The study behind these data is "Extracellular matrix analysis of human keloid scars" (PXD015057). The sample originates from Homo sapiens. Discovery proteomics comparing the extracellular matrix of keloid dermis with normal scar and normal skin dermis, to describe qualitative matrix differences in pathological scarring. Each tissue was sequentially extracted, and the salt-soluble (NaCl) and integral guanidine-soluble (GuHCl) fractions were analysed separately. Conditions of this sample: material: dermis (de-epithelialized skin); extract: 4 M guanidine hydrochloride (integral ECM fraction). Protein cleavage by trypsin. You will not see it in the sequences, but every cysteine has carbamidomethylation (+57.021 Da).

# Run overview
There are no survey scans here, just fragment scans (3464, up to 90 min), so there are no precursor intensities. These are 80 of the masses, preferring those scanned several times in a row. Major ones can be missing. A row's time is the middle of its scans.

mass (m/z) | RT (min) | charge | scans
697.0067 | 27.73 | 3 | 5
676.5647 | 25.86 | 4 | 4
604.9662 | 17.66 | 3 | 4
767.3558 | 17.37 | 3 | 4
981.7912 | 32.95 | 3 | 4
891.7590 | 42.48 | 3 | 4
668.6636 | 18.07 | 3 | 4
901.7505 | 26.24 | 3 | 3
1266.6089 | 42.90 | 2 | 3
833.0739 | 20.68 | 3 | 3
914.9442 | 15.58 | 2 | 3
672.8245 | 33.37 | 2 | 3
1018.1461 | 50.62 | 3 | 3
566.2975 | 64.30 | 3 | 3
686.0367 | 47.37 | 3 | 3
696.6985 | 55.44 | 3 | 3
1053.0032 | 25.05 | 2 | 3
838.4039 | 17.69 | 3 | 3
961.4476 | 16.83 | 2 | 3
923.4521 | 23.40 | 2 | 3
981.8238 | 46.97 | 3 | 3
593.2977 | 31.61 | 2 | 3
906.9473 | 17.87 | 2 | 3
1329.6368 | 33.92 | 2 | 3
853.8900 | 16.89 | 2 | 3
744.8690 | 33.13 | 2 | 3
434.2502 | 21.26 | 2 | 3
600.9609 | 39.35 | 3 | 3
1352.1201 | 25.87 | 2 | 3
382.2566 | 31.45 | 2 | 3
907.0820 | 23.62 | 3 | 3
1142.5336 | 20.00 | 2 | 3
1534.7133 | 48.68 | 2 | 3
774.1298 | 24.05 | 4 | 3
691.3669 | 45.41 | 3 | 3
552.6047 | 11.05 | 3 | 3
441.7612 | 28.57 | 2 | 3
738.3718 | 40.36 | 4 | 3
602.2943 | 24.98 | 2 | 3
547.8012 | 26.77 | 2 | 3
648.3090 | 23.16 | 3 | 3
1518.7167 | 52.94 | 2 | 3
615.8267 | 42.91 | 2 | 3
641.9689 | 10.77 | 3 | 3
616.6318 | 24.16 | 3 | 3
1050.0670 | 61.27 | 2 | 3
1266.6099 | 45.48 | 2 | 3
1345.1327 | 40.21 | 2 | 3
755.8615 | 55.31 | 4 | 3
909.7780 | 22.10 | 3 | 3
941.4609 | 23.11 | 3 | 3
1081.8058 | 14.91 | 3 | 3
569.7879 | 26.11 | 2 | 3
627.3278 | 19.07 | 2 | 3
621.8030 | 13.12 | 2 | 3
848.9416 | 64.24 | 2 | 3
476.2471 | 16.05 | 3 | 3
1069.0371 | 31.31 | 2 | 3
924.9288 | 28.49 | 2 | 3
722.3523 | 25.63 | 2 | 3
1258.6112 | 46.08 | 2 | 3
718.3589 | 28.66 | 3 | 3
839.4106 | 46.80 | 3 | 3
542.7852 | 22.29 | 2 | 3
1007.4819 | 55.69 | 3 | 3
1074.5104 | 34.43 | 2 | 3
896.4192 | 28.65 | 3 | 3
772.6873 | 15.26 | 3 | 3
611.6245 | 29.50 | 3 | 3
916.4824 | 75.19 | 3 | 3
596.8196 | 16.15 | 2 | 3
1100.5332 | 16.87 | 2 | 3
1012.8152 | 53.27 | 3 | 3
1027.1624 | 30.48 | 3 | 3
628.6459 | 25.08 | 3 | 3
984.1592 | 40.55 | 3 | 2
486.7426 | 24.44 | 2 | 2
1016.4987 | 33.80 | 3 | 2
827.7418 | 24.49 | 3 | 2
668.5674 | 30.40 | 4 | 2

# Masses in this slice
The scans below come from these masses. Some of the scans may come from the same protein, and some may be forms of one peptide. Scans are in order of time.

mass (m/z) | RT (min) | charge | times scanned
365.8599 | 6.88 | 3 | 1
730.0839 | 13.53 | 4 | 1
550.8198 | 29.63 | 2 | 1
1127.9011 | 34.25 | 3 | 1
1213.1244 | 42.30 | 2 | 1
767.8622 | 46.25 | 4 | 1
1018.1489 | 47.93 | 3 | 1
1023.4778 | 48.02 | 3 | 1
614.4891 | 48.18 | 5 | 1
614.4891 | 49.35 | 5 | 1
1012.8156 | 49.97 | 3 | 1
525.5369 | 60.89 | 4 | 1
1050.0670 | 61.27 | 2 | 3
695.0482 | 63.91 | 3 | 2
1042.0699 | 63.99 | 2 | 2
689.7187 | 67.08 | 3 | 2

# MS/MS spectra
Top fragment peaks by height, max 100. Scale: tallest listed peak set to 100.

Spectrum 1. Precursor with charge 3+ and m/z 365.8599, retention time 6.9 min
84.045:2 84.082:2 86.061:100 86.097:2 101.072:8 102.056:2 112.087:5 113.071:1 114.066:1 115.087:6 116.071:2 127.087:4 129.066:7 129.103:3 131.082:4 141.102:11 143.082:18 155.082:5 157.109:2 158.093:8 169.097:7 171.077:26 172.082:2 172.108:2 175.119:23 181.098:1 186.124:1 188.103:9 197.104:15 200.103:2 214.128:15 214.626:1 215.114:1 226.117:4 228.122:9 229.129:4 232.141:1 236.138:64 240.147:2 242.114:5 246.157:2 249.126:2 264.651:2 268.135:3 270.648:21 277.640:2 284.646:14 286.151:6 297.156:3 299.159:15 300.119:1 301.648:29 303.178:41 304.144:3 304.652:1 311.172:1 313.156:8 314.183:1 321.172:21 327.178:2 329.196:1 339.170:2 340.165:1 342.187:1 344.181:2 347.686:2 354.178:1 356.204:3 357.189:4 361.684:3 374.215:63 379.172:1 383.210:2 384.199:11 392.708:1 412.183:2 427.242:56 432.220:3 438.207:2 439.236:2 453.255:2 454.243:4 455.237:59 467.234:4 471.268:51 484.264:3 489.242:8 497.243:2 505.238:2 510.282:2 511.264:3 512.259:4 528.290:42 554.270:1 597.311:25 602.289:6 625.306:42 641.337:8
Peak labels: 175.119 is y1 +R; 232.141 is y2 +G; 303.178 is y3 +A; 374.215 is y4 +A; 471.268 is y5 +P; 236.138 is y5(2+); 528.290 is y6 +G; 264.651 is y6(2+); 286.151 is b2 +ER; 432.220 is b9(2+); 157.109 is y1-18; 158.093 is y1-17; 214.128 is y2-18; 215.114 is y2-17; 356.204 is y4-18; 357.189 is y4-17; 454.243 is y5-17; 511.264 is y6-17; 347.686 is y8-18(2+); 304.144 is b6-17(2+); 102.056 is a1; 200.103 is int(AAG); 226.117 is int(GPA); 242.114 is int(SPG); 297.156 is int(GPAA); 84.045 is imm. E-18; 112.087 is imm. R-17
Peptide matches: {"ERPSPGPAAGR with an M+1 precursor": "very likely, 90%", "EGAGPRGAGPAR": "long shot, 5%"}
More than one peptide fits the precursor and some of the fragments.

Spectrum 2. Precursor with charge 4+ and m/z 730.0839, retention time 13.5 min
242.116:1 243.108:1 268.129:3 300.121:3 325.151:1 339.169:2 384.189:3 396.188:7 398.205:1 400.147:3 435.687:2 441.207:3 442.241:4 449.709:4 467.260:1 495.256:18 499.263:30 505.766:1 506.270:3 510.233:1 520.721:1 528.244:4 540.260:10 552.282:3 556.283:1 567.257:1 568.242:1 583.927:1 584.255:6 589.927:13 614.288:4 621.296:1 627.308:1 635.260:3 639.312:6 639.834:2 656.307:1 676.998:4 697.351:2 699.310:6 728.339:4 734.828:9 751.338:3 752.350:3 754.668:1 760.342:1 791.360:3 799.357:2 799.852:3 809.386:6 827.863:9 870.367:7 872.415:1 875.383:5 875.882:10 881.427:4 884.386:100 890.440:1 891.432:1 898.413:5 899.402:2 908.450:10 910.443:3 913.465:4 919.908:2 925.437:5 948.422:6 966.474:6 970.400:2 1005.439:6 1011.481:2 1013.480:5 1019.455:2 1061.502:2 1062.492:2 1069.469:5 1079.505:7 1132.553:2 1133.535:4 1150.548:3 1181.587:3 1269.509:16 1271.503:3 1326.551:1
Peak labels: 442.241 is y4; 499.263 is y5 +G; 614.288 is y6 +D; 728.339 is y7 +N; 898.413 is y9 +P[Oxidation]G; 449.709 is y9(2+); 1069.469 is y11 +GN; 699.310 is y14(2+) +GRD; 734.828 is y15(2+) +A; 799.357 is y16(2+) +E; 827.863 is y17(2+) +G; 884.386 is y18(2+) +P[Oxidation]; 589.927 is y18(3+); 919.908 is y19(2+) +A; 948.422 is y20(2+) +G; 1005.439 is y21(2+) +N; 760.342 is y24(3+) +P[Oxidation]GV; 268.129 is b3 +GPP[Oxidation]; 325.151 is b4 +G; 396.188 is b5 +A; 495.256 is b6 +V; 552.282 is b7 +G; 639.312 is b8 +S; 752.350 is b9 +P[Oxidation]; 809.386 is b10 +G; 908.450 is b11 +V; 1079.505 is b13 +NG; 1150.548 is b14 +A; 875.383 is y18-18(2+); 875.882 is y18-17(2+); 621.296 is b8-18; 791.360 is b10-18; 890.440 is b11-18; 1061.502 is b13-18; 1062.492 is b13-17; 1132.553 is b14-18; 1133.535 is b14-17; 467.260 is a6; 242.116 is int(P[Oxidation]GA); 243.108 is int(NGA); 300.121 is int(P[Oxidation]GE); 339.169 is int(PP[Oxidation]GA); 384.189 is int(P[Oxidation]GVN); 398.205 is int(P[Oxidation]GAVG); 400.147 is int(DGNP[Oxidation]); 441.207 is int(P[Oxidation]GVNG)
Peptide matches: {"GPP[Oxidation]GAVGSP[Oxidation]GVNGAP[Oxidation]GEAGRDGNP[Oxidation]GNDGPP[Oxidation]GR": "likely, 65%", "none of these": "long shot, 35%"}
Source protein: Collagen alpha-2(I) chain (COL1A2, P08123), if the peptide is right

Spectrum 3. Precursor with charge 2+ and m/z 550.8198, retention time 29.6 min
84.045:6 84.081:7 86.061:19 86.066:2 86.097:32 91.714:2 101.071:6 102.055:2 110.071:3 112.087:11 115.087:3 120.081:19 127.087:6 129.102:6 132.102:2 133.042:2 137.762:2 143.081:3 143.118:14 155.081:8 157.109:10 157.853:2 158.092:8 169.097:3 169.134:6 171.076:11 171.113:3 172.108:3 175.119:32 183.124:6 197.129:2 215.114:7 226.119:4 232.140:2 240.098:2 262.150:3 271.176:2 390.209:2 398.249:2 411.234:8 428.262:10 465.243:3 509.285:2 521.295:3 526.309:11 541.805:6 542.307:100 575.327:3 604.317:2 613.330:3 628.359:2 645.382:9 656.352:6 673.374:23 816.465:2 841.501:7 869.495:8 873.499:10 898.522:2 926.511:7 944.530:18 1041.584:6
Peak labels: 175.119 is y1 +R; 232.140 is y2 +G; 816.465 is y7; 944.530 is y8 +Q; 398.249 is b3 +RQL; 869.495 is b7; 926.511 is b8 +G; 157.109 is y1-18; 158.092 is y1-17; 215.114 is y2-17; 841.501 is a7; 898.522 is a8; 541.805 is precursor-18(2+); 542.307 is precursor-17(2+); 143.118 is int(IG-28); 171.113 is int(IG); 84.045 is imm. Q-17; 86.097 is imm. L/I; 101.071 is imm. Q; 112.087 is imm. R-17
Peptide matches: {"RQLSRDIGR": "very likely, 95%"}
Source protein: Structural maintenance of chromosomes protein 2 (SMC2, O95347)

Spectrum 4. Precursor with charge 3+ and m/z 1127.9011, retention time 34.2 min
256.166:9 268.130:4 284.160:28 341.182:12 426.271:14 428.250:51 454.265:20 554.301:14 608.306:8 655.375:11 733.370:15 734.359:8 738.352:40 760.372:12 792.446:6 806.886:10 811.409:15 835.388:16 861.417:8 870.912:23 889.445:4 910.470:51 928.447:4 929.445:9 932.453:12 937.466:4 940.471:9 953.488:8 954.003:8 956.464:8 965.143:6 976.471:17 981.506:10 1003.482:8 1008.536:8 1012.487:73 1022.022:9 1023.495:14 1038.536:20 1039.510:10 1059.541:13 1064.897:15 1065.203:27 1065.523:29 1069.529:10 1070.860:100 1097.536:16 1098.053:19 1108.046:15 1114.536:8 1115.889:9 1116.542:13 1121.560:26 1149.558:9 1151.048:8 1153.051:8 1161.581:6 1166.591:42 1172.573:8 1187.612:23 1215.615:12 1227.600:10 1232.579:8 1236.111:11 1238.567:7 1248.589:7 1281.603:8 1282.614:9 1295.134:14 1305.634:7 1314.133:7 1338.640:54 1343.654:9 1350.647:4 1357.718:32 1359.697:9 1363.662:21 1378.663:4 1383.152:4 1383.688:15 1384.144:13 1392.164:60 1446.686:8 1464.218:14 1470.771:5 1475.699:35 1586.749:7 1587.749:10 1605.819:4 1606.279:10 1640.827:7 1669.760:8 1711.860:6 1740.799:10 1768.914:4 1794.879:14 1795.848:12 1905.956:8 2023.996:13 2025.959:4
Peak labels: 554.301 is y6; 910.470 is y10; 981.506 is y11 +A; 1038.536 is y12 +G; 1166.591 is y13 +Q; 1281.603 is y14 +D; 1338.640 is y15 +G; 1475.699 is y16 +H; 738.352 is y16(2+); 806.886 is y17(2+) +H; 1669.760 is y18 +G; 835.388 is y18(2+); 1740.799 is y19 +A; 870.912 is y19(2+); 2023.996 is y22 +P[Oxidation]GI; 1012.487 is y22(2+); 1097.536 is y24(2+) +GL; 1161.581 is y25(2+) +Q; 1606.279 is y34(2+); 284.160 is b3 +GLP[Oxidation]; 341.182 is b4 +G; 454.265 is b5 +L; 954.003 is b20(2+); 1149.558 is y13-17; 1003.482 is y22-18(2+); 1153.051 is y25-17(2+); 1295.134 is y28-17(2+); 1363.662 is y29-17(2+); 1392.164 is y30-17(2+); 1227.600 is b26-18(2+); 256.166 is a3; 426.271 is a5; 1282.614 is y14 isotope
Peptide matches: {"GLP[Oxidation]GLKGHNGLQGLP[Oxidation]GIAGHHGDQGAP[Oxidation]GSVGPAGPR": "toss-up, 40%", "none of these": "toss-up, 60%"}
Source protein: Collagen alpha-2(I) chain (COL1A2, P08123), if the peptide is right

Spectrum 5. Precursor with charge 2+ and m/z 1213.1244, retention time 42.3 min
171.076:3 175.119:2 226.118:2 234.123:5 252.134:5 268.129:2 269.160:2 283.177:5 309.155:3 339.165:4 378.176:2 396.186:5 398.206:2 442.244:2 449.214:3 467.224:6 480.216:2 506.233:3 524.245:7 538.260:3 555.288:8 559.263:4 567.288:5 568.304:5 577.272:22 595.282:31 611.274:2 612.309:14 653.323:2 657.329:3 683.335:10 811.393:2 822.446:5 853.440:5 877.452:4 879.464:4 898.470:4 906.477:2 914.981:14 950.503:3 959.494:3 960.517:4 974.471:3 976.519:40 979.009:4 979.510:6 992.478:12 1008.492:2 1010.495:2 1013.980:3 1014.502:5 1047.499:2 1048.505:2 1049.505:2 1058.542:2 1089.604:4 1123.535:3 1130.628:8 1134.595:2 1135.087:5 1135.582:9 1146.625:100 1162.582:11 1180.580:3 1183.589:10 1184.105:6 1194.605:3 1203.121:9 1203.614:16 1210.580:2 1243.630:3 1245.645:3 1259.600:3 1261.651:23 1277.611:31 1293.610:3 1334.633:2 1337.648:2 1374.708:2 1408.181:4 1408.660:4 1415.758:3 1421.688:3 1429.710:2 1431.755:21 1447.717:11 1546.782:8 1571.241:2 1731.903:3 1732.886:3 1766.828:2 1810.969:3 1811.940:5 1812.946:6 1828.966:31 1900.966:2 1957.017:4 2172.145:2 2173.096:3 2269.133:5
Peak labels: 175.119 is y1 +R; 1732.886 is y18; 979.510 is y21(2+) +GPA; 1135.582 is y25(2+); 1184.105 is y26(2+) +P; 226.118 is b3 +GPA; 467.224 is b6 +GPS; 524.245 is b7 +G; 877.452 is b11; 992.478 is b12 +D; 1049.505 is b13 +G; 1415.758 is y15-17; 1014.502 is y22-17(2+); 449.214 is b6-18; 506.233 is b7-18; 974.471 is b12-18; 1203.614 is precursor-18(2+)
Peptide matches: {"GPAGPSGPAGKDGRTGHPGTVGPAGIR with an M+1 precursor": "likely, 70%", "GPAGPSGAPGKDGRTGHPGTVGPAGIR with an M+1 precursor": "long shot, 15%", "none of these": "long shot, 15%"}
These differ by one swap of neighbours.
Source protein: Collagen alpha-2(I) chain (COL1A2, P08123), if the peptide is right

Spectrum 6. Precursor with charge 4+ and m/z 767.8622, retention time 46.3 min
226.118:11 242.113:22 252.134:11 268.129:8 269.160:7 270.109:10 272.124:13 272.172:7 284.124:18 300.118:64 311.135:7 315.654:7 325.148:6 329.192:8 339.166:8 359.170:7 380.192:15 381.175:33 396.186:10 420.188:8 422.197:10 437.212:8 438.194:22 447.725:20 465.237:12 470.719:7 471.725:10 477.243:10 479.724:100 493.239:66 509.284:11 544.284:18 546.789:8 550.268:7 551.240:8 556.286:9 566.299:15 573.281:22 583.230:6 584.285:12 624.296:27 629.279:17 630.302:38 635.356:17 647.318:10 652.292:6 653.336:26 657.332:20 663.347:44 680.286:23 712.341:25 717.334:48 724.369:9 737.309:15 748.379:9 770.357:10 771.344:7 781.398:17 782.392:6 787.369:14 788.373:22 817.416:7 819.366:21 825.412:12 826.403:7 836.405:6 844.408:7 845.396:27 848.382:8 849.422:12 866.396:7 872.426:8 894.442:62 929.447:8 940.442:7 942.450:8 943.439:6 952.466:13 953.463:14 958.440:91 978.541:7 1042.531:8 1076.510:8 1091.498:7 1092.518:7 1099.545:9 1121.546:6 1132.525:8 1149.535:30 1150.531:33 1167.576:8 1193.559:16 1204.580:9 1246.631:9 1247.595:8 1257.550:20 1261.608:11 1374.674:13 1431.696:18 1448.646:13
Peak labels: 272.172 is y2 +PR; 329.192 is y3 +G; 573.281 is y5 +P[Oxidation]M; 630.302 is y6 +G; 315.654 is y6(2+); 717.334 is y7 +S; 359.170 is y7(2+); 788.373 is y8 +A; 845.396 is y9 +G; 958.440 is y10 +P[Oxidation]; 479.724 is y10(2+); 1257.550 is y13 +P[Oxidation]GE; 629.279 is y13(2+); 819.366 is y17(2+); 663.347 is b8; 817.416 is b10 +PG; 1042.531 is b12 +PQ; 1099.545 is b13 +G; 1246.631 is b14 +F; 1374.674 is b15 +Q; 1431.696 is b16 +G; 770.357 is y8-18; 771.344 is y8-17; 470.719 is y10-18(2+); 226.118 is int(PGA); 242.113 is int(P[Oxidation]GA); 252.134 is int(GPP); 268.129 is int(P[Oxidation]GP); 284.124 is int(PGE); 300.118 is int(GEP[Oxidation]); 380.192 is int(PGPQ); 381.175 is int(PPGE); 437.212 is int(PGPQG); 477.243 is int(PPGAPG); 493.239 is int(P[Oxidation]GPPGA); 584.285 is int(PGPQGF)
Peptide matches: {"GLP[Oxidation]GPPGAPGPQGFQGPPGEP[Oxidation]GEP[Oxidation]GASGP[Oxidation]MGPR": "long shot, 25%", "GLP[Oxidation]GPPGAPGPQGFQGPPGEP[Oxidation]GEP[Oxidation]GASGPM[Oxidation]GPR": "long shot, 20%", "GLPGPP[Oxidation]GAPGPQGFQGPPGEP[Oxidation]GEP[Oxidation]GASGPM[Oxidation]GPR": "long shot, 20%", "none of these": "long shot, 35%"}
The doubt is over which residue is modified.
Source protein: Collagen alpha-1(I) chain (COL1A1, P02452), if the peptide is right

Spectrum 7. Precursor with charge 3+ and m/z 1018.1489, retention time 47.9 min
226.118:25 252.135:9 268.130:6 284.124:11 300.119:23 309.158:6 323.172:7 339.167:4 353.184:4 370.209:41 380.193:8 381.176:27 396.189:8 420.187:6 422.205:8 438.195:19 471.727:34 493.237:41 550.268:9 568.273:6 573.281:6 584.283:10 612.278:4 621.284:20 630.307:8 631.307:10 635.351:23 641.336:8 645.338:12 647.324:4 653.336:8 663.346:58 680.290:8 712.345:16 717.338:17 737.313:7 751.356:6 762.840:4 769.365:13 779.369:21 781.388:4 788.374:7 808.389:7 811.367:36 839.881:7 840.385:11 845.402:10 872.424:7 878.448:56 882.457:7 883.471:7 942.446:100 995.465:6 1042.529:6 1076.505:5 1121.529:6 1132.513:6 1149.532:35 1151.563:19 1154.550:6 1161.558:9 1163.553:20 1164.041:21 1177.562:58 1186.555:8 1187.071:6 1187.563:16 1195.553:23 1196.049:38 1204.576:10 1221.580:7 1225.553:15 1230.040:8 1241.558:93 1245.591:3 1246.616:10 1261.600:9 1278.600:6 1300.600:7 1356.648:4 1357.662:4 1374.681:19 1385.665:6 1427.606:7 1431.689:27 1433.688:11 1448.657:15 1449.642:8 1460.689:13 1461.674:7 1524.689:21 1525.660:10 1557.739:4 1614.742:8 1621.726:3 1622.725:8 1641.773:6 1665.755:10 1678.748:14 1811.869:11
Peak labels: 573.281 is y5; 630.307 is y6 +G; 717.338 is y7 +S; 788.374 is y8 +A; 845.402 is y9 +G; 942.446 is y10 +P; 471.727 is y10(2+); 1241.558 is y13 +P[Oxidation]GE; 621.284 is y13(2+); 1427.606 is y15 +GE; 1524.689 is y16 +P; 762.840 is y16(2+); 1621.726 is y17 +P; 811.367 is y17(2+); 1678.748 is y18 +G; 839.881 is y18(2+); 1195.553 is y25(2+); 663.346 is b8; 1042.529 is b12; 1246.616 is b14 +GF; 1374.681 is b15 +Q; 1431.689 is b16 +G; 1811.869 is b20; 653.336 is y7-64; 878.448 is y10-64; 1177.562 is y13-64; 612.278 is y13-18(2+); 1557.739 is y17-64; 779.369 is y17-64(2+); 1614.742 is y18-64; 1163.553 is y25-64(2+); 1186.555 is y25-18(2+); 323.172 is b4-18; 645.338 is b8-18; 1357.662 is b15-17; 635.351 is a8; 226.118 is int(PGA); 252.135 is int(GPP); 268.130 is int(P[Oxidation]GP); 284.124 is int(PGE); 300.119 is int(GEP[Oxidation]); 309.158 is int(GPPG); 380.193 is int(PGPQ); 381.176 is int(PPGE); 422.205 is int(P[Oxidation]GPPG); 493.237 is int(P[Oxidation]GPPGA); 584.283 is int(PGPQGF); 840.385 is y18(2+) isotope; 1196.049 is y25(2+) isotope
Peptide matches: {"GLP[Oxidation]GPPGAPGPQGFQGPPGEP[Oxidation]GEPGASGPM[Oxidation]GPR": "long shot, 15%", "GLP[Oxidation]GPPGAPGPQGFQGPPGEP[Oxidation]GEPGASGP[Oxidation]MGPR": "long shot, 10%", "GLP[Oxidation]GPPGAPGPQGFQGPPGEP[Oxidation]GEPGASGPMGP[Oxidation]R": "long shot, 10%", "none of these": "likely, 65%"}
The doubt is over which residue is modified.
Source protein: Collagen alpha-1(I) chain (COL1A1, P02452), if the peptide is right

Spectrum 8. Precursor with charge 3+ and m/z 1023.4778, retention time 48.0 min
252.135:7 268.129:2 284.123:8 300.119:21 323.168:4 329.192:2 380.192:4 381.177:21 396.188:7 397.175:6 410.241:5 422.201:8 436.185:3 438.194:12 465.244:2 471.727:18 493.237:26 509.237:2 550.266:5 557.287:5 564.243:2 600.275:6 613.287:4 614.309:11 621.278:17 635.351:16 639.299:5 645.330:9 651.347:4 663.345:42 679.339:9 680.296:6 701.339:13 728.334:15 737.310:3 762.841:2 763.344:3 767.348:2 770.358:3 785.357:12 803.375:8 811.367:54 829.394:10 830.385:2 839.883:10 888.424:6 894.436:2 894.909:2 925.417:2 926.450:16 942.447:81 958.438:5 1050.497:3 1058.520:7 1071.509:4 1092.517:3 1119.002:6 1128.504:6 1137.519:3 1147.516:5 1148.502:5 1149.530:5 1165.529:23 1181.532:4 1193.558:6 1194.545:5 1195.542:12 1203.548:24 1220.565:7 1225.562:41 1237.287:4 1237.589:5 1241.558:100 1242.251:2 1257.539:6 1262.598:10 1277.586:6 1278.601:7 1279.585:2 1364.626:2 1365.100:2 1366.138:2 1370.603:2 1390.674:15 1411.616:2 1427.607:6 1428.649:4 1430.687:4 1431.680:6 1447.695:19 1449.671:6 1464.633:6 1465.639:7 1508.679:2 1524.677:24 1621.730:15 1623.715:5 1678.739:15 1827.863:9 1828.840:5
Peak labels: 329.192 is y3 +GPR; 557.287 is y5 +PM; 614.309 is y6 +G; 701.339 is y7 +S; 829.394 is y9 +GA; 942.447 is y10 +P[Oxidation]; 471.727 is y10(2+); 1128.504 is y12 +GE; 1241.558 is y13 +P[Oxidation]; 621.278 is y13(2+); 1370.603 is y14 +E; 1427.607 is y15 +G; 1524.677 is y16 +P; 762.841 is y16(2+); 1621.730 is y17 +P; 811.367 is y17(2+); 1678.739 is y18 +G; 839.883 is y18(2+); 1203.548 is y25(2+); 1364.626 is y29(2+); 1449.671 is y31(2+) +P[Oxidation]G; 663.345 is b8; 1058.520 is b12; 1262.598 is b14 +GF; 1390.674 is b15 +Q; 1447.695 is b16 +G; 1827.863 is b20; 925.417 is y10-17; 894.909 is y19-18(2+); 1194.545 is y25-18(2+); 323.168 is b4-18; 645.330 is b8-18; 1430.687 is b16-17; 635.351 is a8; 252.135 is int(GPP); 268.129 is int(P[Oxidation]GP); 284.123 is int(PGE); 300.119 is int(GEP[Oxidation]); 380.192 is int(QGPP); 381.177 is int(PPGE); 396.188 is int(P[Oxidation]GPQ); 422.201 is int(P[Oxidation]GPPG); 493.237 is int(P[Oxidation]GPPGA); 600.275 is int(P[Oxidation]GPQGF); 763.344 is y16(2+) isotope; 1431.680 is b16-17 isotope
Peptide matches: {"GLP[Oxidation]GPPGAP[Oxidation]GPQGFQGPPGEP[Oxidation]GEP[Oxidation]GASGPMGPR": "likely, 70%", "none of these": "long shot, 30%"}
Source protein: Collagen alpha-1(I) chain (COL1A1, P02452), if the peptide is right

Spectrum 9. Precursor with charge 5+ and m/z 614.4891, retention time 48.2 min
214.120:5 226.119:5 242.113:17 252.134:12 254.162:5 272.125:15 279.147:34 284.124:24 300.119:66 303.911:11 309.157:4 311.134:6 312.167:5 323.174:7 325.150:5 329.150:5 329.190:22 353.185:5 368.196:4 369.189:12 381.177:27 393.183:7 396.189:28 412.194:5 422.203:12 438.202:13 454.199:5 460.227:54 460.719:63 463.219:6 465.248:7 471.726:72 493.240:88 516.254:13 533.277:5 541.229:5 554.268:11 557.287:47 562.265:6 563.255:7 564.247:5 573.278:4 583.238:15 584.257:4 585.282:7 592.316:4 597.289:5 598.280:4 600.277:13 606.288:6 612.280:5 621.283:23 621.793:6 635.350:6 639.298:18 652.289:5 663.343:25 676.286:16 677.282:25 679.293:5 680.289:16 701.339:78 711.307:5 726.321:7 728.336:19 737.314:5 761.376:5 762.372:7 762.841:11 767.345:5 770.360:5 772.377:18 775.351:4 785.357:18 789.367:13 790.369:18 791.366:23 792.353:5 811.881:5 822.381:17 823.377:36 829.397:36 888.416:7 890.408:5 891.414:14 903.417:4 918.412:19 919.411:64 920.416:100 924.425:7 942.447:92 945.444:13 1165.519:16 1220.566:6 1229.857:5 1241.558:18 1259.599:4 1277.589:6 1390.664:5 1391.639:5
Peak labels: 329.190 is y3 +GPR; 557.287 is y5 +PM; 279.147 is y5(2+); 701.339 is y7 +SG; 772.377 is y8 +A; 829.397 is y9 +G; 942.447 is y10 +P[Oxidation]; 471.726 is y10(2+); 1241.558 is y13 +P[Oxidation]GE; 621.283 is y13(2+); 762.841 is y16(2+) +PGE; 663.343 is b8; 1390.664 is b15; 254.162 is y2-18; 312.167 is y3-17; 612.280 is y13-18(2+); 323.174 is b4-18; 635.350 is a8; 226.119 is int(PGA); 242.113 is int(GAP[Oxidation]); 252.134 is int(GPP); 284.124 is int(PGE); 300.119 is int(GEP[Oxidation]); 309.157 is int(GPPG); 381.177 is int(PPGE); 396.189 is int(P[Oxidation]GPQ); 422.203 is int(P[Oxidation]GPPG); 493.240 is int(P[Oxidation]GPPGA); 541.229 is int(P[Oxidation]GEP[Oxidation]GA); 583.238 is int(PGEP[Oxidation]GE); 600.277 is int(P[Oxidation]GPQGF)
Peptide matches: {"GLP[Oxidation]GPPGAP[Oxidation]GPQGFQGPPGEP[Oxidation]GEP[Oxidation]GASGPMGPR": "long shot, 20%", "GLPGPP[Oxidation]GAP[Oxidation]GPQGFQGPPGEP[Oxidation]GEP[Oxidation]GASGPMGPR": "long shot, 10%", "none of these": "likely, 70%"}
The doubt is over which residue is modified.
Source protein: Collagen alpha-1(I) chain (COL1A1, P02452), if the peptide is right

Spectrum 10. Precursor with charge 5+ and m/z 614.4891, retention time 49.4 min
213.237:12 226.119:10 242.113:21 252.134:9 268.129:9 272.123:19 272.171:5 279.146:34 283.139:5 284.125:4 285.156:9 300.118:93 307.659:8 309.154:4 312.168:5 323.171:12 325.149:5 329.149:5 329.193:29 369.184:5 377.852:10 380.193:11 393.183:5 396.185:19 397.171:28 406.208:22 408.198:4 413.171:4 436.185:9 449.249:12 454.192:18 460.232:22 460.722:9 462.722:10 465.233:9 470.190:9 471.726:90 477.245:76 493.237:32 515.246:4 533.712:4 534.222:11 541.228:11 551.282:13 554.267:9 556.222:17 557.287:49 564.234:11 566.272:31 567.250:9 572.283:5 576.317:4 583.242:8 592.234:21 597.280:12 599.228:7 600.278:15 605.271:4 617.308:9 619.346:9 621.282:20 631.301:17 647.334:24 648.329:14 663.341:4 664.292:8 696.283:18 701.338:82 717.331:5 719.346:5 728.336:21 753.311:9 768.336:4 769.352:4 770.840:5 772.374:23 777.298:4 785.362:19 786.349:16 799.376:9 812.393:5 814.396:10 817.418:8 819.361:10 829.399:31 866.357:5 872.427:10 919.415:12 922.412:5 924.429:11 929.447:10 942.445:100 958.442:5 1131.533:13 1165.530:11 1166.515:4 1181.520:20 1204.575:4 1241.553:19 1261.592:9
Peak labels: 272.171 is y2 +PR; 329.193 is y3 +G; 460.232 is y4 +M; 557.287 is y5 +P; 279.146 is y5(2+); 307.659 is y6(2+) +G; 701.338 is y7 +S; 772.374 is y8 +A; 829.399 is y9 +G; 942.445 is y10 +P[Oxidation]; 471.726 is y10(2+); 1241.553 is y13 +P[Oxidation]GE; 621.282 is y13(2+); 770.840 is y16(2+) +P[Oxidation]GE; 819.361 is y17(2+) +P; 663.341 is b8; 817.418 is b10 +PG; 312.168 is y3-17; 597.280 is y6-17; 924.429 is y10-18; 462.722 is y10-18(2+); 323.171 is b4-18; 226.119 is int(PGA); 242.113 is int(P[Oxidation]GA); 252.134 is int(GPP); 268.129 is int(P[Oxidation]GP); 283.139 is int(GPQ); 300.118 is int(P[Oxidation]GE); 309.154 is int(GPPG); 325.149 is int(GPP[Oxidation]G); 380.193 is int(PGPQ); 396.185 is int(QGPP[Oxidation]); 397.171 is int(PP[Oxidation]GE); 470.190 is int(P[Oxidation]GEP[Oxidation]G); 477.245 is int(PPGAPG); 493.237 is int(P[Oxidation]GPPGA); 541.228 is int(P[Oxidation]GEP[Oxidation]GA); 599.228 is int(P[Oxidation]GEP[Oxidation]GE)
Peptide matches: {"GLP[Oxidation]GPPGAPGPQGFQGPP[Oxidation]GEP[Oxidation]GEP[Oxidation]GASGPMGPR": "long shot, 25%", "GLPGPP[Oxidation]GAPGPQGFQGPP[Oxidation]GEP[Oxidation]GEP[Oxidation]GASGPMGPR": "long shot, 5%", "none of these": "likely, 70%"}
The doubt is over which residue is modified.
Source protein: Collagen alpha-1(I) chain (COL1A1, P02452), if the peptide is right

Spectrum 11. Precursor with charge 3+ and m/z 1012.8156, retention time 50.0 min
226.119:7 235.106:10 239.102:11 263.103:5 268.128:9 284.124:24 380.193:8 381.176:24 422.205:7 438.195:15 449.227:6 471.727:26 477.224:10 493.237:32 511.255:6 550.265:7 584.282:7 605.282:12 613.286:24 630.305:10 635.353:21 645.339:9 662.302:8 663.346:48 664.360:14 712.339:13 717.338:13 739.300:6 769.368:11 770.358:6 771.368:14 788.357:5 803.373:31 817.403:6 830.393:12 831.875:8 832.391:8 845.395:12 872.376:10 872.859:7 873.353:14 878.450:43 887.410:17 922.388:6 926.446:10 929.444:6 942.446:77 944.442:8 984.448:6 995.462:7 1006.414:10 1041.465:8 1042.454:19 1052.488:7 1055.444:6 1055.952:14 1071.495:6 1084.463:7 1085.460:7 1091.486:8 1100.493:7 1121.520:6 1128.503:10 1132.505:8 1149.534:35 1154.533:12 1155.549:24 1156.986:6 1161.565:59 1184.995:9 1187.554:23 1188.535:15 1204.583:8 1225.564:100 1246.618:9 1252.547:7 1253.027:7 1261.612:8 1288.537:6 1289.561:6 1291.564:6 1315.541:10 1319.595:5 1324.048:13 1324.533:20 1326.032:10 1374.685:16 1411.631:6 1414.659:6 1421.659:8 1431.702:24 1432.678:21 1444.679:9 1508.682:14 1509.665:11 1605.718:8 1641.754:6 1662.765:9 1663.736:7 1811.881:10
Peak labels: 630.305 is y6; 717.338 is y7 +S; 845.395 is y9 +GA; 942.446 is y10 +P; 471.727 is y10(2+); 1071.495 is y11 +E; 1128.503 is y12 +G; 1225.564 is y13 +P; 613.286 is y13(2+); 1411.631 is y15 +GE; 1508.682 is y16 +P; 1605.718 is y17 +P; 803.373 is y17(2+); 1662.765 is y18 +G; 831.875 is y18(2+); 1187.554 is y25(2+); 663.346 is b8; 1246.618 is b14; 1374.685 is b15 +Q; 1431.702 is b16 +G; 1811.881 is b20; 770.358 is y8-18; 878.450 is y10-64; 1161.565 is y13-64; 1444.679 is y16-64; 771.368 is y17-64(2+); 887.410 is y19-17(2+); 1155.549 is y25-64(2+); 645.339 is b8-18; 1414.659 is b16-17; 635.353 is a8; 226.119 is int(PGA); 268.128 is int(P[Oxidation]GP); 284.124 is int(PGE); 380.193 is int(PGPQ); 381.176 is int(PPGE); 422.205 is int(P[Oxidation]GPPG); 584.282 is int(PGPQGF)
Peptide matches: {"GLP[Oxidation]GPPGAPGPQGFQGPPGEPGEPGASGPM[Oxidation]GPR": "long shot, 5%", "GLPGPP[Oxidation]GAPGPQGFQGPPGEPGEPGASGPM[Oxidation]GPR": "long shot, 5%", "GLP[Oxidation]GPPGAPGPQGFQGPPGEPGEPGASGP[Oxidation]MGPR": "long shot, 5%", "GLPGPP[Oxidation]GAPGPQGFQGPPGEPGEPGASGP[Oxidation]MGPR": "long shot, 5%", "none of these": "likely, 80%"}
The doubt is over which residue is modified.
Source protein: Collagen alpha-1(I) chain (COL1A1, P02452), if the peptide is right

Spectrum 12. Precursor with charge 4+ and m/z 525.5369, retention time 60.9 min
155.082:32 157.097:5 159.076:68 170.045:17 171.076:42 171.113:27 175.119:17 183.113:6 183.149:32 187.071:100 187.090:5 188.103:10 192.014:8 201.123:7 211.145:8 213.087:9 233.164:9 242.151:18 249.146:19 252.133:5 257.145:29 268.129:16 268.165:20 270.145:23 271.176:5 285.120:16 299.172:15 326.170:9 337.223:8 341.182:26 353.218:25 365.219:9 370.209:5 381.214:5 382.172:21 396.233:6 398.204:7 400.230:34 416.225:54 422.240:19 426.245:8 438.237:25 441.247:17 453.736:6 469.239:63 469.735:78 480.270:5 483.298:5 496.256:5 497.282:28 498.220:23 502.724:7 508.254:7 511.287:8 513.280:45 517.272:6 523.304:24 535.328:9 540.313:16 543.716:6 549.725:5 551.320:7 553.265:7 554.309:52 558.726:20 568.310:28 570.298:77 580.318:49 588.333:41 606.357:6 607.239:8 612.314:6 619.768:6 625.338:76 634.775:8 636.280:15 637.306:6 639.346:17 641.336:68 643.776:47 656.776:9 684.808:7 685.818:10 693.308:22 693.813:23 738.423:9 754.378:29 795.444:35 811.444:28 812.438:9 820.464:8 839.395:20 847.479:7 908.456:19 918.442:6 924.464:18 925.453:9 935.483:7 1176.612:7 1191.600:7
Peak labels: 175.119 is y1 +R; 416.225 is y4 +P[Oxidation]GA; 513.280 is y5 +P; 257.145 is y5(2+); 570.298 is y6 +G; 641.336 is y7 +A; 811.444 is y9 +GI; 588.333 is y13(2+); 171.113 is b2 +GL; 341.182 is b4 +P[Oxidation]G; 511.287 is b6 +VA; 568.310 is b7 +G; 639.346 is b8 +A; 738.423 is b9 +V; 795.444 is b10 +G; 496.256 is y5-17; 553.265 is y6-17; 422.240 is b5-18; 540.313 is a7; 242.151 is int(GIA); 252.133 is int(PGP); 268.129 is int(GPP[Oxidation]); 268.165 is int(GPL); 270.145 is int(P[Oxidation]GV); 299.172 is int(VAGA); 365.219 is int(PGPL); 398.204 is int(P[Oxidation]GVAG); 469.239 is int(P[Oxidation]GVAGA)
Peptide matches: {"GLP[Oxidation]GVAGAVGEPGPLGIAGPP[Oxidation]GAR": "toss-up, 60%", "GLP[Oxidation]GVAGAVGEP[Oxidation]GPLGIAGPPGAR": "long shot, 15%", "none of these": "long shot, 25%"}
The doubt is over which residue is modified.
Source protein: Collagen alpha-2(I) chain (COL1A2, P08123), if the peptide is right

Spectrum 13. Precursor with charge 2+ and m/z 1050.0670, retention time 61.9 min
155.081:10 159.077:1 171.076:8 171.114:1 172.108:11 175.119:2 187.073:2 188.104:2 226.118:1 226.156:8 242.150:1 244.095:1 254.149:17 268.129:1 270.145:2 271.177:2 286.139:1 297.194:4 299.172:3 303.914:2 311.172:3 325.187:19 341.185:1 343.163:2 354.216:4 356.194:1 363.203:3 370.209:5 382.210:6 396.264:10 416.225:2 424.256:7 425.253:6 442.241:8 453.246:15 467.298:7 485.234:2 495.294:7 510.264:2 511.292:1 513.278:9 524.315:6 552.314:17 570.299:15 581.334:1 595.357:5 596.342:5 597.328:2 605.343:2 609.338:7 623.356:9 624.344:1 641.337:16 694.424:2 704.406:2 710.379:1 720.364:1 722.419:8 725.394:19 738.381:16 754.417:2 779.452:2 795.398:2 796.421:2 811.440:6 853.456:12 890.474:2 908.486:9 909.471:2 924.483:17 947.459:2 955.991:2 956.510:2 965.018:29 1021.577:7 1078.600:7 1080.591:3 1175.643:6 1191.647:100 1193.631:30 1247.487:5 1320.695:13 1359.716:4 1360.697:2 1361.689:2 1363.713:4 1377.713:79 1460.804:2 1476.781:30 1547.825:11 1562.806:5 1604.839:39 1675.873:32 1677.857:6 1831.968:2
Peak labels: 175.119 is y1 +R; 416.225 is y4 +P[Oxidation]GA; 513.278 is y5 +P; 570.299 is y6 +G; 641.337 is y7 +A; 754.417 is y8 +I; 811.440 is y9 +G; 1021.577 is y11 +PL; 1078.600 is y12 +G; 1191.647 is y13 +P[Oxidation]; 1320.695 is y14 +E; 1377.713 is y15 +G; 1476.781 is y16 +V; 1547.825 is y17 +A; 1604.839 is y18 +G; 1675.873 is y19 +A; 1831.968 is y21 +GV; 965.018 is y22(2+) +P; 171.114 is b2 +GL; 325.187 is b4 +PG; 424.256 is b5 +V; 495.294 is b6 +A; 552.314 is b7 +G; 623.356 is b8 +A; 722.419 is b9 +V; 908.486 is b11 +GE; 1360.697 is y15-17; 956.510 is y22-17(2+); 605.343 is b8-18; 704.406 is b9-18; 890.474 is b11-18; 297.194 is a4; 396.264 is a5; 467.298 is a6; 595.357 is a8; 694.424 is a9; 155.081 is int(PG); 159.077 is int(GE-28); 171.076 is int(P[Oxidation]G); 187.073 is int(GE); 226.118 is int(AGP); 242.150 is int(GIA); 254.149 is int(PGV); 268.129 is int(P[Oxidation]GP); 286.139 is int(VGE); 299.172 is int(VAGA); 382.210 is int(PGVAG); 453.246 is int(PGVAGA); 1361.689 is y15-17 isotope
Peptide matches: {"GLPGVAGAVGEP[Oxidation]GPLGIAGPP[Oxidation]GAR": "likely, 75%", "none of these": "long shot, 25%"}
Source protein: Collagen alpha-2(I) chain (COL1A2, P08123), if the peptide is right

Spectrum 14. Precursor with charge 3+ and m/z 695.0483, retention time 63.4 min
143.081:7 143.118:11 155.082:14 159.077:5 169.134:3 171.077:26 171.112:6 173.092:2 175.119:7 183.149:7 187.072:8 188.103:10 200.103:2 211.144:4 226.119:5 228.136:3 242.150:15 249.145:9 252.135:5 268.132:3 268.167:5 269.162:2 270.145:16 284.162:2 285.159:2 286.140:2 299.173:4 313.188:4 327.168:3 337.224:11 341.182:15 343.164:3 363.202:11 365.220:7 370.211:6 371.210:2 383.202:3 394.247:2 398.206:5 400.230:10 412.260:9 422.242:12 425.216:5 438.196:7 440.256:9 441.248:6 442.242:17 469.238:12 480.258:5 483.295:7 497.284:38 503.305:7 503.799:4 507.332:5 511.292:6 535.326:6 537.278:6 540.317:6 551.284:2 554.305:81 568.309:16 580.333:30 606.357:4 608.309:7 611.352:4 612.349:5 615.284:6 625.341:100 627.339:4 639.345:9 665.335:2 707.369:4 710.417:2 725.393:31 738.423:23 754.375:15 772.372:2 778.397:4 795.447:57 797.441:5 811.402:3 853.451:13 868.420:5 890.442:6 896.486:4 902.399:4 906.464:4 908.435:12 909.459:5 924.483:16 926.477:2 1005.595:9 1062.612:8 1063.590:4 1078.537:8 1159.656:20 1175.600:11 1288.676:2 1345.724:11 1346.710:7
Peak labels: 175.119 is y1 +R; 400.230 is y4 +PGA; 497.284 is y5 +P; 249.145 is y5(2+); 554.305 is y6 +G; 625.341 is y7 +A; 1005.595 is y11; 503.305 is y11(2+); 1062.612 is y12 +G; 1159.656 is y13 +P; 580.333 is y13(2+); 171.112 is b2 +GL; 284.162 is b3 +P[Oxidation]; 341.182 is b4 +G; 440.256 is b5 +V; 511.292 is b6 +A; 568.309 is b7 +G; 639.345 is b8 +A; 738.423 is b9 +V; 795.447 is b10 +G; 924.483 is b11 +E; 1078.537 is b13 +PG; 1175.600 is b14 +P; 1288.676 is b15 +L; 1345.724 is b16 +G; 383.202 is y4-17; 480.258 is y5-17; 537.278 is y6-17; 608.309 is y7-17; 422.242 is b5-18; 906.464 is b11-18; 143.118 is a2; 313.188 is a4; 483.295 is a6; 540.317 is a7; 611.352 is a8; 710.417 is a9; 896.486 is a11; 143.081 is int(P[Oxidation]G-28); 155.082 is int(PG); 159.077 is int(GE-28); 171.077 is int(P[Oxidation]G); 183.149 is int(PL-28); 187.072 is int(GE); 200.103 is int(AGA); 211.144 is int(PL); 226.119 is int(AGP); 228.136 is int(GVA); 242.150 is int(GIA); 252.135 is int(PGP); 268.132 is int(VGE-18); 268.167 is int(GPL); 270.145 is int(P[Oxidation]GV); 285.159 is int(GVAG); 286.140 is int(VGE); 299.173 is int(VAGA); 365.220 is int(PGPL); 398.206 is int(P[Oxidation]GVAG); 469.238 is int(P[Oxidation]GVAGA); 535.326 is int(PGPLGI)
Peptide matches: {"GLP[Oxidation]GVAGAVGEPGPLGIAGPPGAR": "likely, 70%", "none of these": "long shot, 30%"}
Source protein: Collagen alpha-2(I) chain (COL1A2, P08123), if the peptide is right

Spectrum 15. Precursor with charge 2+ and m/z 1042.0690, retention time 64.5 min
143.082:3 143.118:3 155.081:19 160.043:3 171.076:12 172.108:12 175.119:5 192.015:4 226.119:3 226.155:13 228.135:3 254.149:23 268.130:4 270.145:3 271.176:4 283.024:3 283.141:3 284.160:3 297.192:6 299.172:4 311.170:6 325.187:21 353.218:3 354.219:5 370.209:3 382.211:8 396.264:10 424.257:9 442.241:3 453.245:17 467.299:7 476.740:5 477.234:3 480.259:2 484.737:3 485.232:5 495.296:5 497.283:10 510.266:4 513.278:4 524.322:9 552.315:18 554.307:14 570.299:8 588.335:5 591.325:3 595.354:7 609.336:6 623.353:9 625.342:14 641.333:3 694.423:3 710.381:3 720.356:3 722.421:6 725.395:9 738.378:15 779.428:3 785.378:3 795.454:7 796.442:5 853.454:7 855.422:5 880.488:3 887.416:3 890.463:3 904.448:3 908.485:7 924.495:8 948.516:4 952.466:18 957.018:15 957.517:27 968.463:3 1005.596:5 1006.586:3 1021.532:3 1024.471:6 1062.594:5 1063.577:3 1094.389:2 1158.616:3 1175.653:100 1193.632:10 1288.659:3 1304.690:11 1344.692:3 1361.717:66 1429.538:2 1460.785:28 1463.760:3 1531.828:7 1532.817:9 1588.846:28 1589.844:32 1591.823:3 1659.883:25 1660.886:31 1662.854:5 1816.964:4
Peak labels: 175.119 is y1 +R; 497.283 is y5; 554.307 is y6 +G; 625.342 is y7 +A; 795.454 is y9 +GI; 1175.653 is y13; 588.335 is y13(2+); 1304.690 is y14 +E; 1361.717 is y15 +G; 1460.785 is y16 +V; 1531.828 is y17 +A; 1588.846 is y18 +G; 1659.883 is y19 +A; 957.018 is y22(2+) +PGV; 325.187 is b4; 424.257 is b5 +V; 495.296 is b6 +A; 552.315 is b7 +G; 623.353 is b8 +A; 722.421 is b9 +V; 908.485 is b11 +GE; 1021.532 is b12 +P[Oxidation]; 480.259 is y5-17; 1344.692 is y15-17; 143.118 is a2; 297.192 is a4; 467.299 is a6; 524.322 is a7; 595.354 is a8; 694.423 is a9; 880.488 is a11; 143.082 is int(P[Oxidation]G-28); 155.081 is int(PG); 171.076 is int(P[Oxidation]G); 226.119 is int(AGP); 228.135 is int(GVA); 254.149 is int(PGV); 268.130 is int(P[Oxidation]GP); 299.172 is int(VAGA); 382.211 is int(PGVAG); 453.245 is int(PGVAGA); 957.517 is y22(2+) isotope; 1589.844 is y18 isotope; 1660.886 is y19 isotope
Peptide matches: {"GLPGVAGAVGEP[Oxidation]GPLGIAGPPGAR": "very likely, 90%"}
Source protein: Collagen alpha-2(I) chain (COL1A2, P08123)

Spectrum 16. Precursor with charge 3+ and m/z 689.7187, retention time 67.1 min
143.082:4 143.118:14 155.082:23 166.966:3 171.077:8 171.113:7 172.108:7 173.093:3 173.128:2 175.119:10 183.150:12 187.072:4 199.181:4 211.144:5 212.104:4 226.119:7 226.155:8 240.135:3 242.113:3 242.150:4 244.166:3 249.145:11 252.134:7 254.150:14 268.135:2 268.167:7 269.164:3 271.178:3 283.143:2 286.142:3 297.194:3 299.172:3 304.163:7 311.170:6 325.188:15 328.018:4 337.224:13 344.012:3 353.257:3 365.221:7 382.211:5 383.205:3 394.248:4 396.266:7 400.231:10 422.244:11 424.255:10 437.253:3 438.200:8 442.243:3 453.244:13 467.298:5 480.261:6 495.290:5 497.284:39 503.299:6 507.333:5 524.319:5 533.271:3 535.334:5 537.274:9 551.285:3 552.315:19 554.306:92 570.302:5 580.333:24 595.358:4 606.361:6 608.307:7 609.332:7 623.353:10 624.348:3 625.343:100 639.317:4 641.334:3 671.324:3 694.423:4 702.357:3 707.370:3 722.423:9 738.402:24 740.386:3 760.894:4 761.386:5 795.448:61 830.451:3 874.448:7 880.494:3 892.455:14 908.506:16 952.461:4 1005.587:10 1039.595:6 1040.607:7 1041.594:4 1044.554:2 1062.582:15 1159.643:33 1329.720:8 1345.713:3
Relative to scan 15, the neutral mass is about 15.99 Da lighter. The peaks in common include that scan's b7, b8, b9, y1, y5, y6, y7 and y9. Shifted by that mass, divided by the ion's charge: that scan's y13(2+) to 580.333, y15 to 1345.713.
Peak labels: 175.119 is y1 +R; 400.231 is y4 +PGA; 497.284 is y5 +P; 249.145 is y5(2+); 554.306 is y6 +G; 625.343 is y7 +A; 795.448 is y9 +GI; 1005.587 is y11 +PL; 503.299 is y11(2+); 580.333 is y13(2+) +PG; 1345.713 is y15 +GE; 171.113 is b2 +GL; 268.167 is b3 +P; 325.188 is b4 +G; 424.255 is b5 +V; 495.290 is b6 +A; 552.315 is b7 +G; 623.353 is b8 +A; 722.423 is b9 +V; 1329.720 is b16; 383.205 is y4-17; 480.261 is y5-17; 537.274 is y6-17; 1044.554 is b13-18; 143.118 is a2; 297.194 is a4; 467.298 is a6; 524.319 is a7; 595.358 is a8; 694.423 is a9; 155.082 is int(PG); 183.150 is int(LP-28); 187.072 is int(GE); 211.144 is int(LP); 226.119 is int(AGP); 242.150 is int(GIA); 252.134 is int(PGP); 254.150 is int(PGV); 286.142 is int(VGE); 299.172 is int(VAGA); 365.221 is int(PGPL); 382.211 is int(PGVAG); 453.244 is int(PGVAGA)
Peptide matches: {"GLPGVAGAVGEPGPLGIAGPPGAR": "near certain, 99%"}
Source protein: Collagen alpha-2(I) chain (COL1A2, P08123)

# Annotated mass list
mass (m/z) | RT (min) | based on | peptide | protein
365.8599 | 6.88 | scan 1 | ERPSPGPAAGR with an M+1 precursor | -
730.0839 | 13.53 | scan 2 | GPP[Oxidation]GAVGSP[Oxidation]GVNGAP[Oxidation]GEAGRDGNP[Oxidation]GNDGPP[Oxidation]GR (uncertain) | COL1A2, if the peptide is right
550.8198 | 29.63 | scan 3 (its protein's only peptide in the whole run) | RQLSRDIGR | SMC2 (rests on one peptide)
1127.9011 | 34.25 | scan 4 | GLP[Oxidation]GLKGHNGLQGLP[Oxidation]GIAGHHGDQGAP[Oxidation]GSVGPAGPR (only a guess) | COL1A2, if the peptide is right
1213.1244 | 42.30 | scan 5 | GPAGPSGPAGKDGRTGHPGTVGPAGIR with an M+1 precursor (uncertain) | COL1A2, if the peptide is right
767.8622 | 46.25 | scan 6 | GLP[Oxidation]GPPGAPGPQGFQGPPGEP[Oxidation]GEP[Oxidation]GASGP[Oxidation]MGPR (only a guess) | COL1A1, if the peptide is right
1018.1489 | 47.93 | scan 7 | GLP[Oxidation]GPPGAPGPQGFQGPPGEP[Oxidation]GEPGASGPM[Oxidation]GPR (only a guess) | COL1A1, if the peptide is right
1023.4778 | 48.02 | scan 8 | GLP[Oxidation]GPPGAP[Oxidation]GPQGFQGPPGEP[Oxidation]GEP[Oxidation]GASGPMGPR (uncertain) | COL1A1, if the peptide is right
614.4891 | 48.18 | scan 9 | GLP[Oxidation]GPPGAP[Oxidation]GPQGFQGPPGEP[Oxidation]GEP[Oxidation]GASGPMGPR (only a guess) | COL1A1, if the peptide is right
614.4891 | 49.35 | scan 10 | GLP[Oxidation]GPPGAPGPQGFQGPP[Oxidation]GEP[Oxidation]GEP[Oxidation]GASGPMGPR (only a guess) | COL1A1, if the peptide is right
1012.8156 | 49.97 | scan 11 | GLP[Oxidation]GPPGAPGPQGFQGPPGEPGEPGASGPM[Oxidation]GPR (only a guess) | COL1A1, if the peptide is right
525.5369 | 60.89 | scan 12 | GLP[Oxidation]GVAGAVGEPGPLGIAGPP[Oxidation]GAR (uncertain) | COL1A2, if the peptide is right
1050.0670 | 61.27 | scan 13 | GLPGVAGAVGEP[Oxidation]GPLGIAGPP[Oxidation]GAR (uncertain) | COL1A2, if the peptide is right
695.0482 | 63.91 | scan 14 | GLP[Oxidation]GVAGAVGEPGPLGIAGPPGAR (uncertain) | COL1A2, if the peptide is right
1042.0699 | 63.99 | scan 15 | GLPGVAGAVGEP[Oxidation]GPLGIAGPPGAR | COL1A2
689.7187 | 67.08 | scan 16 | GLPGVAGAVGEPGPLGIAGPPGAR | COL1A2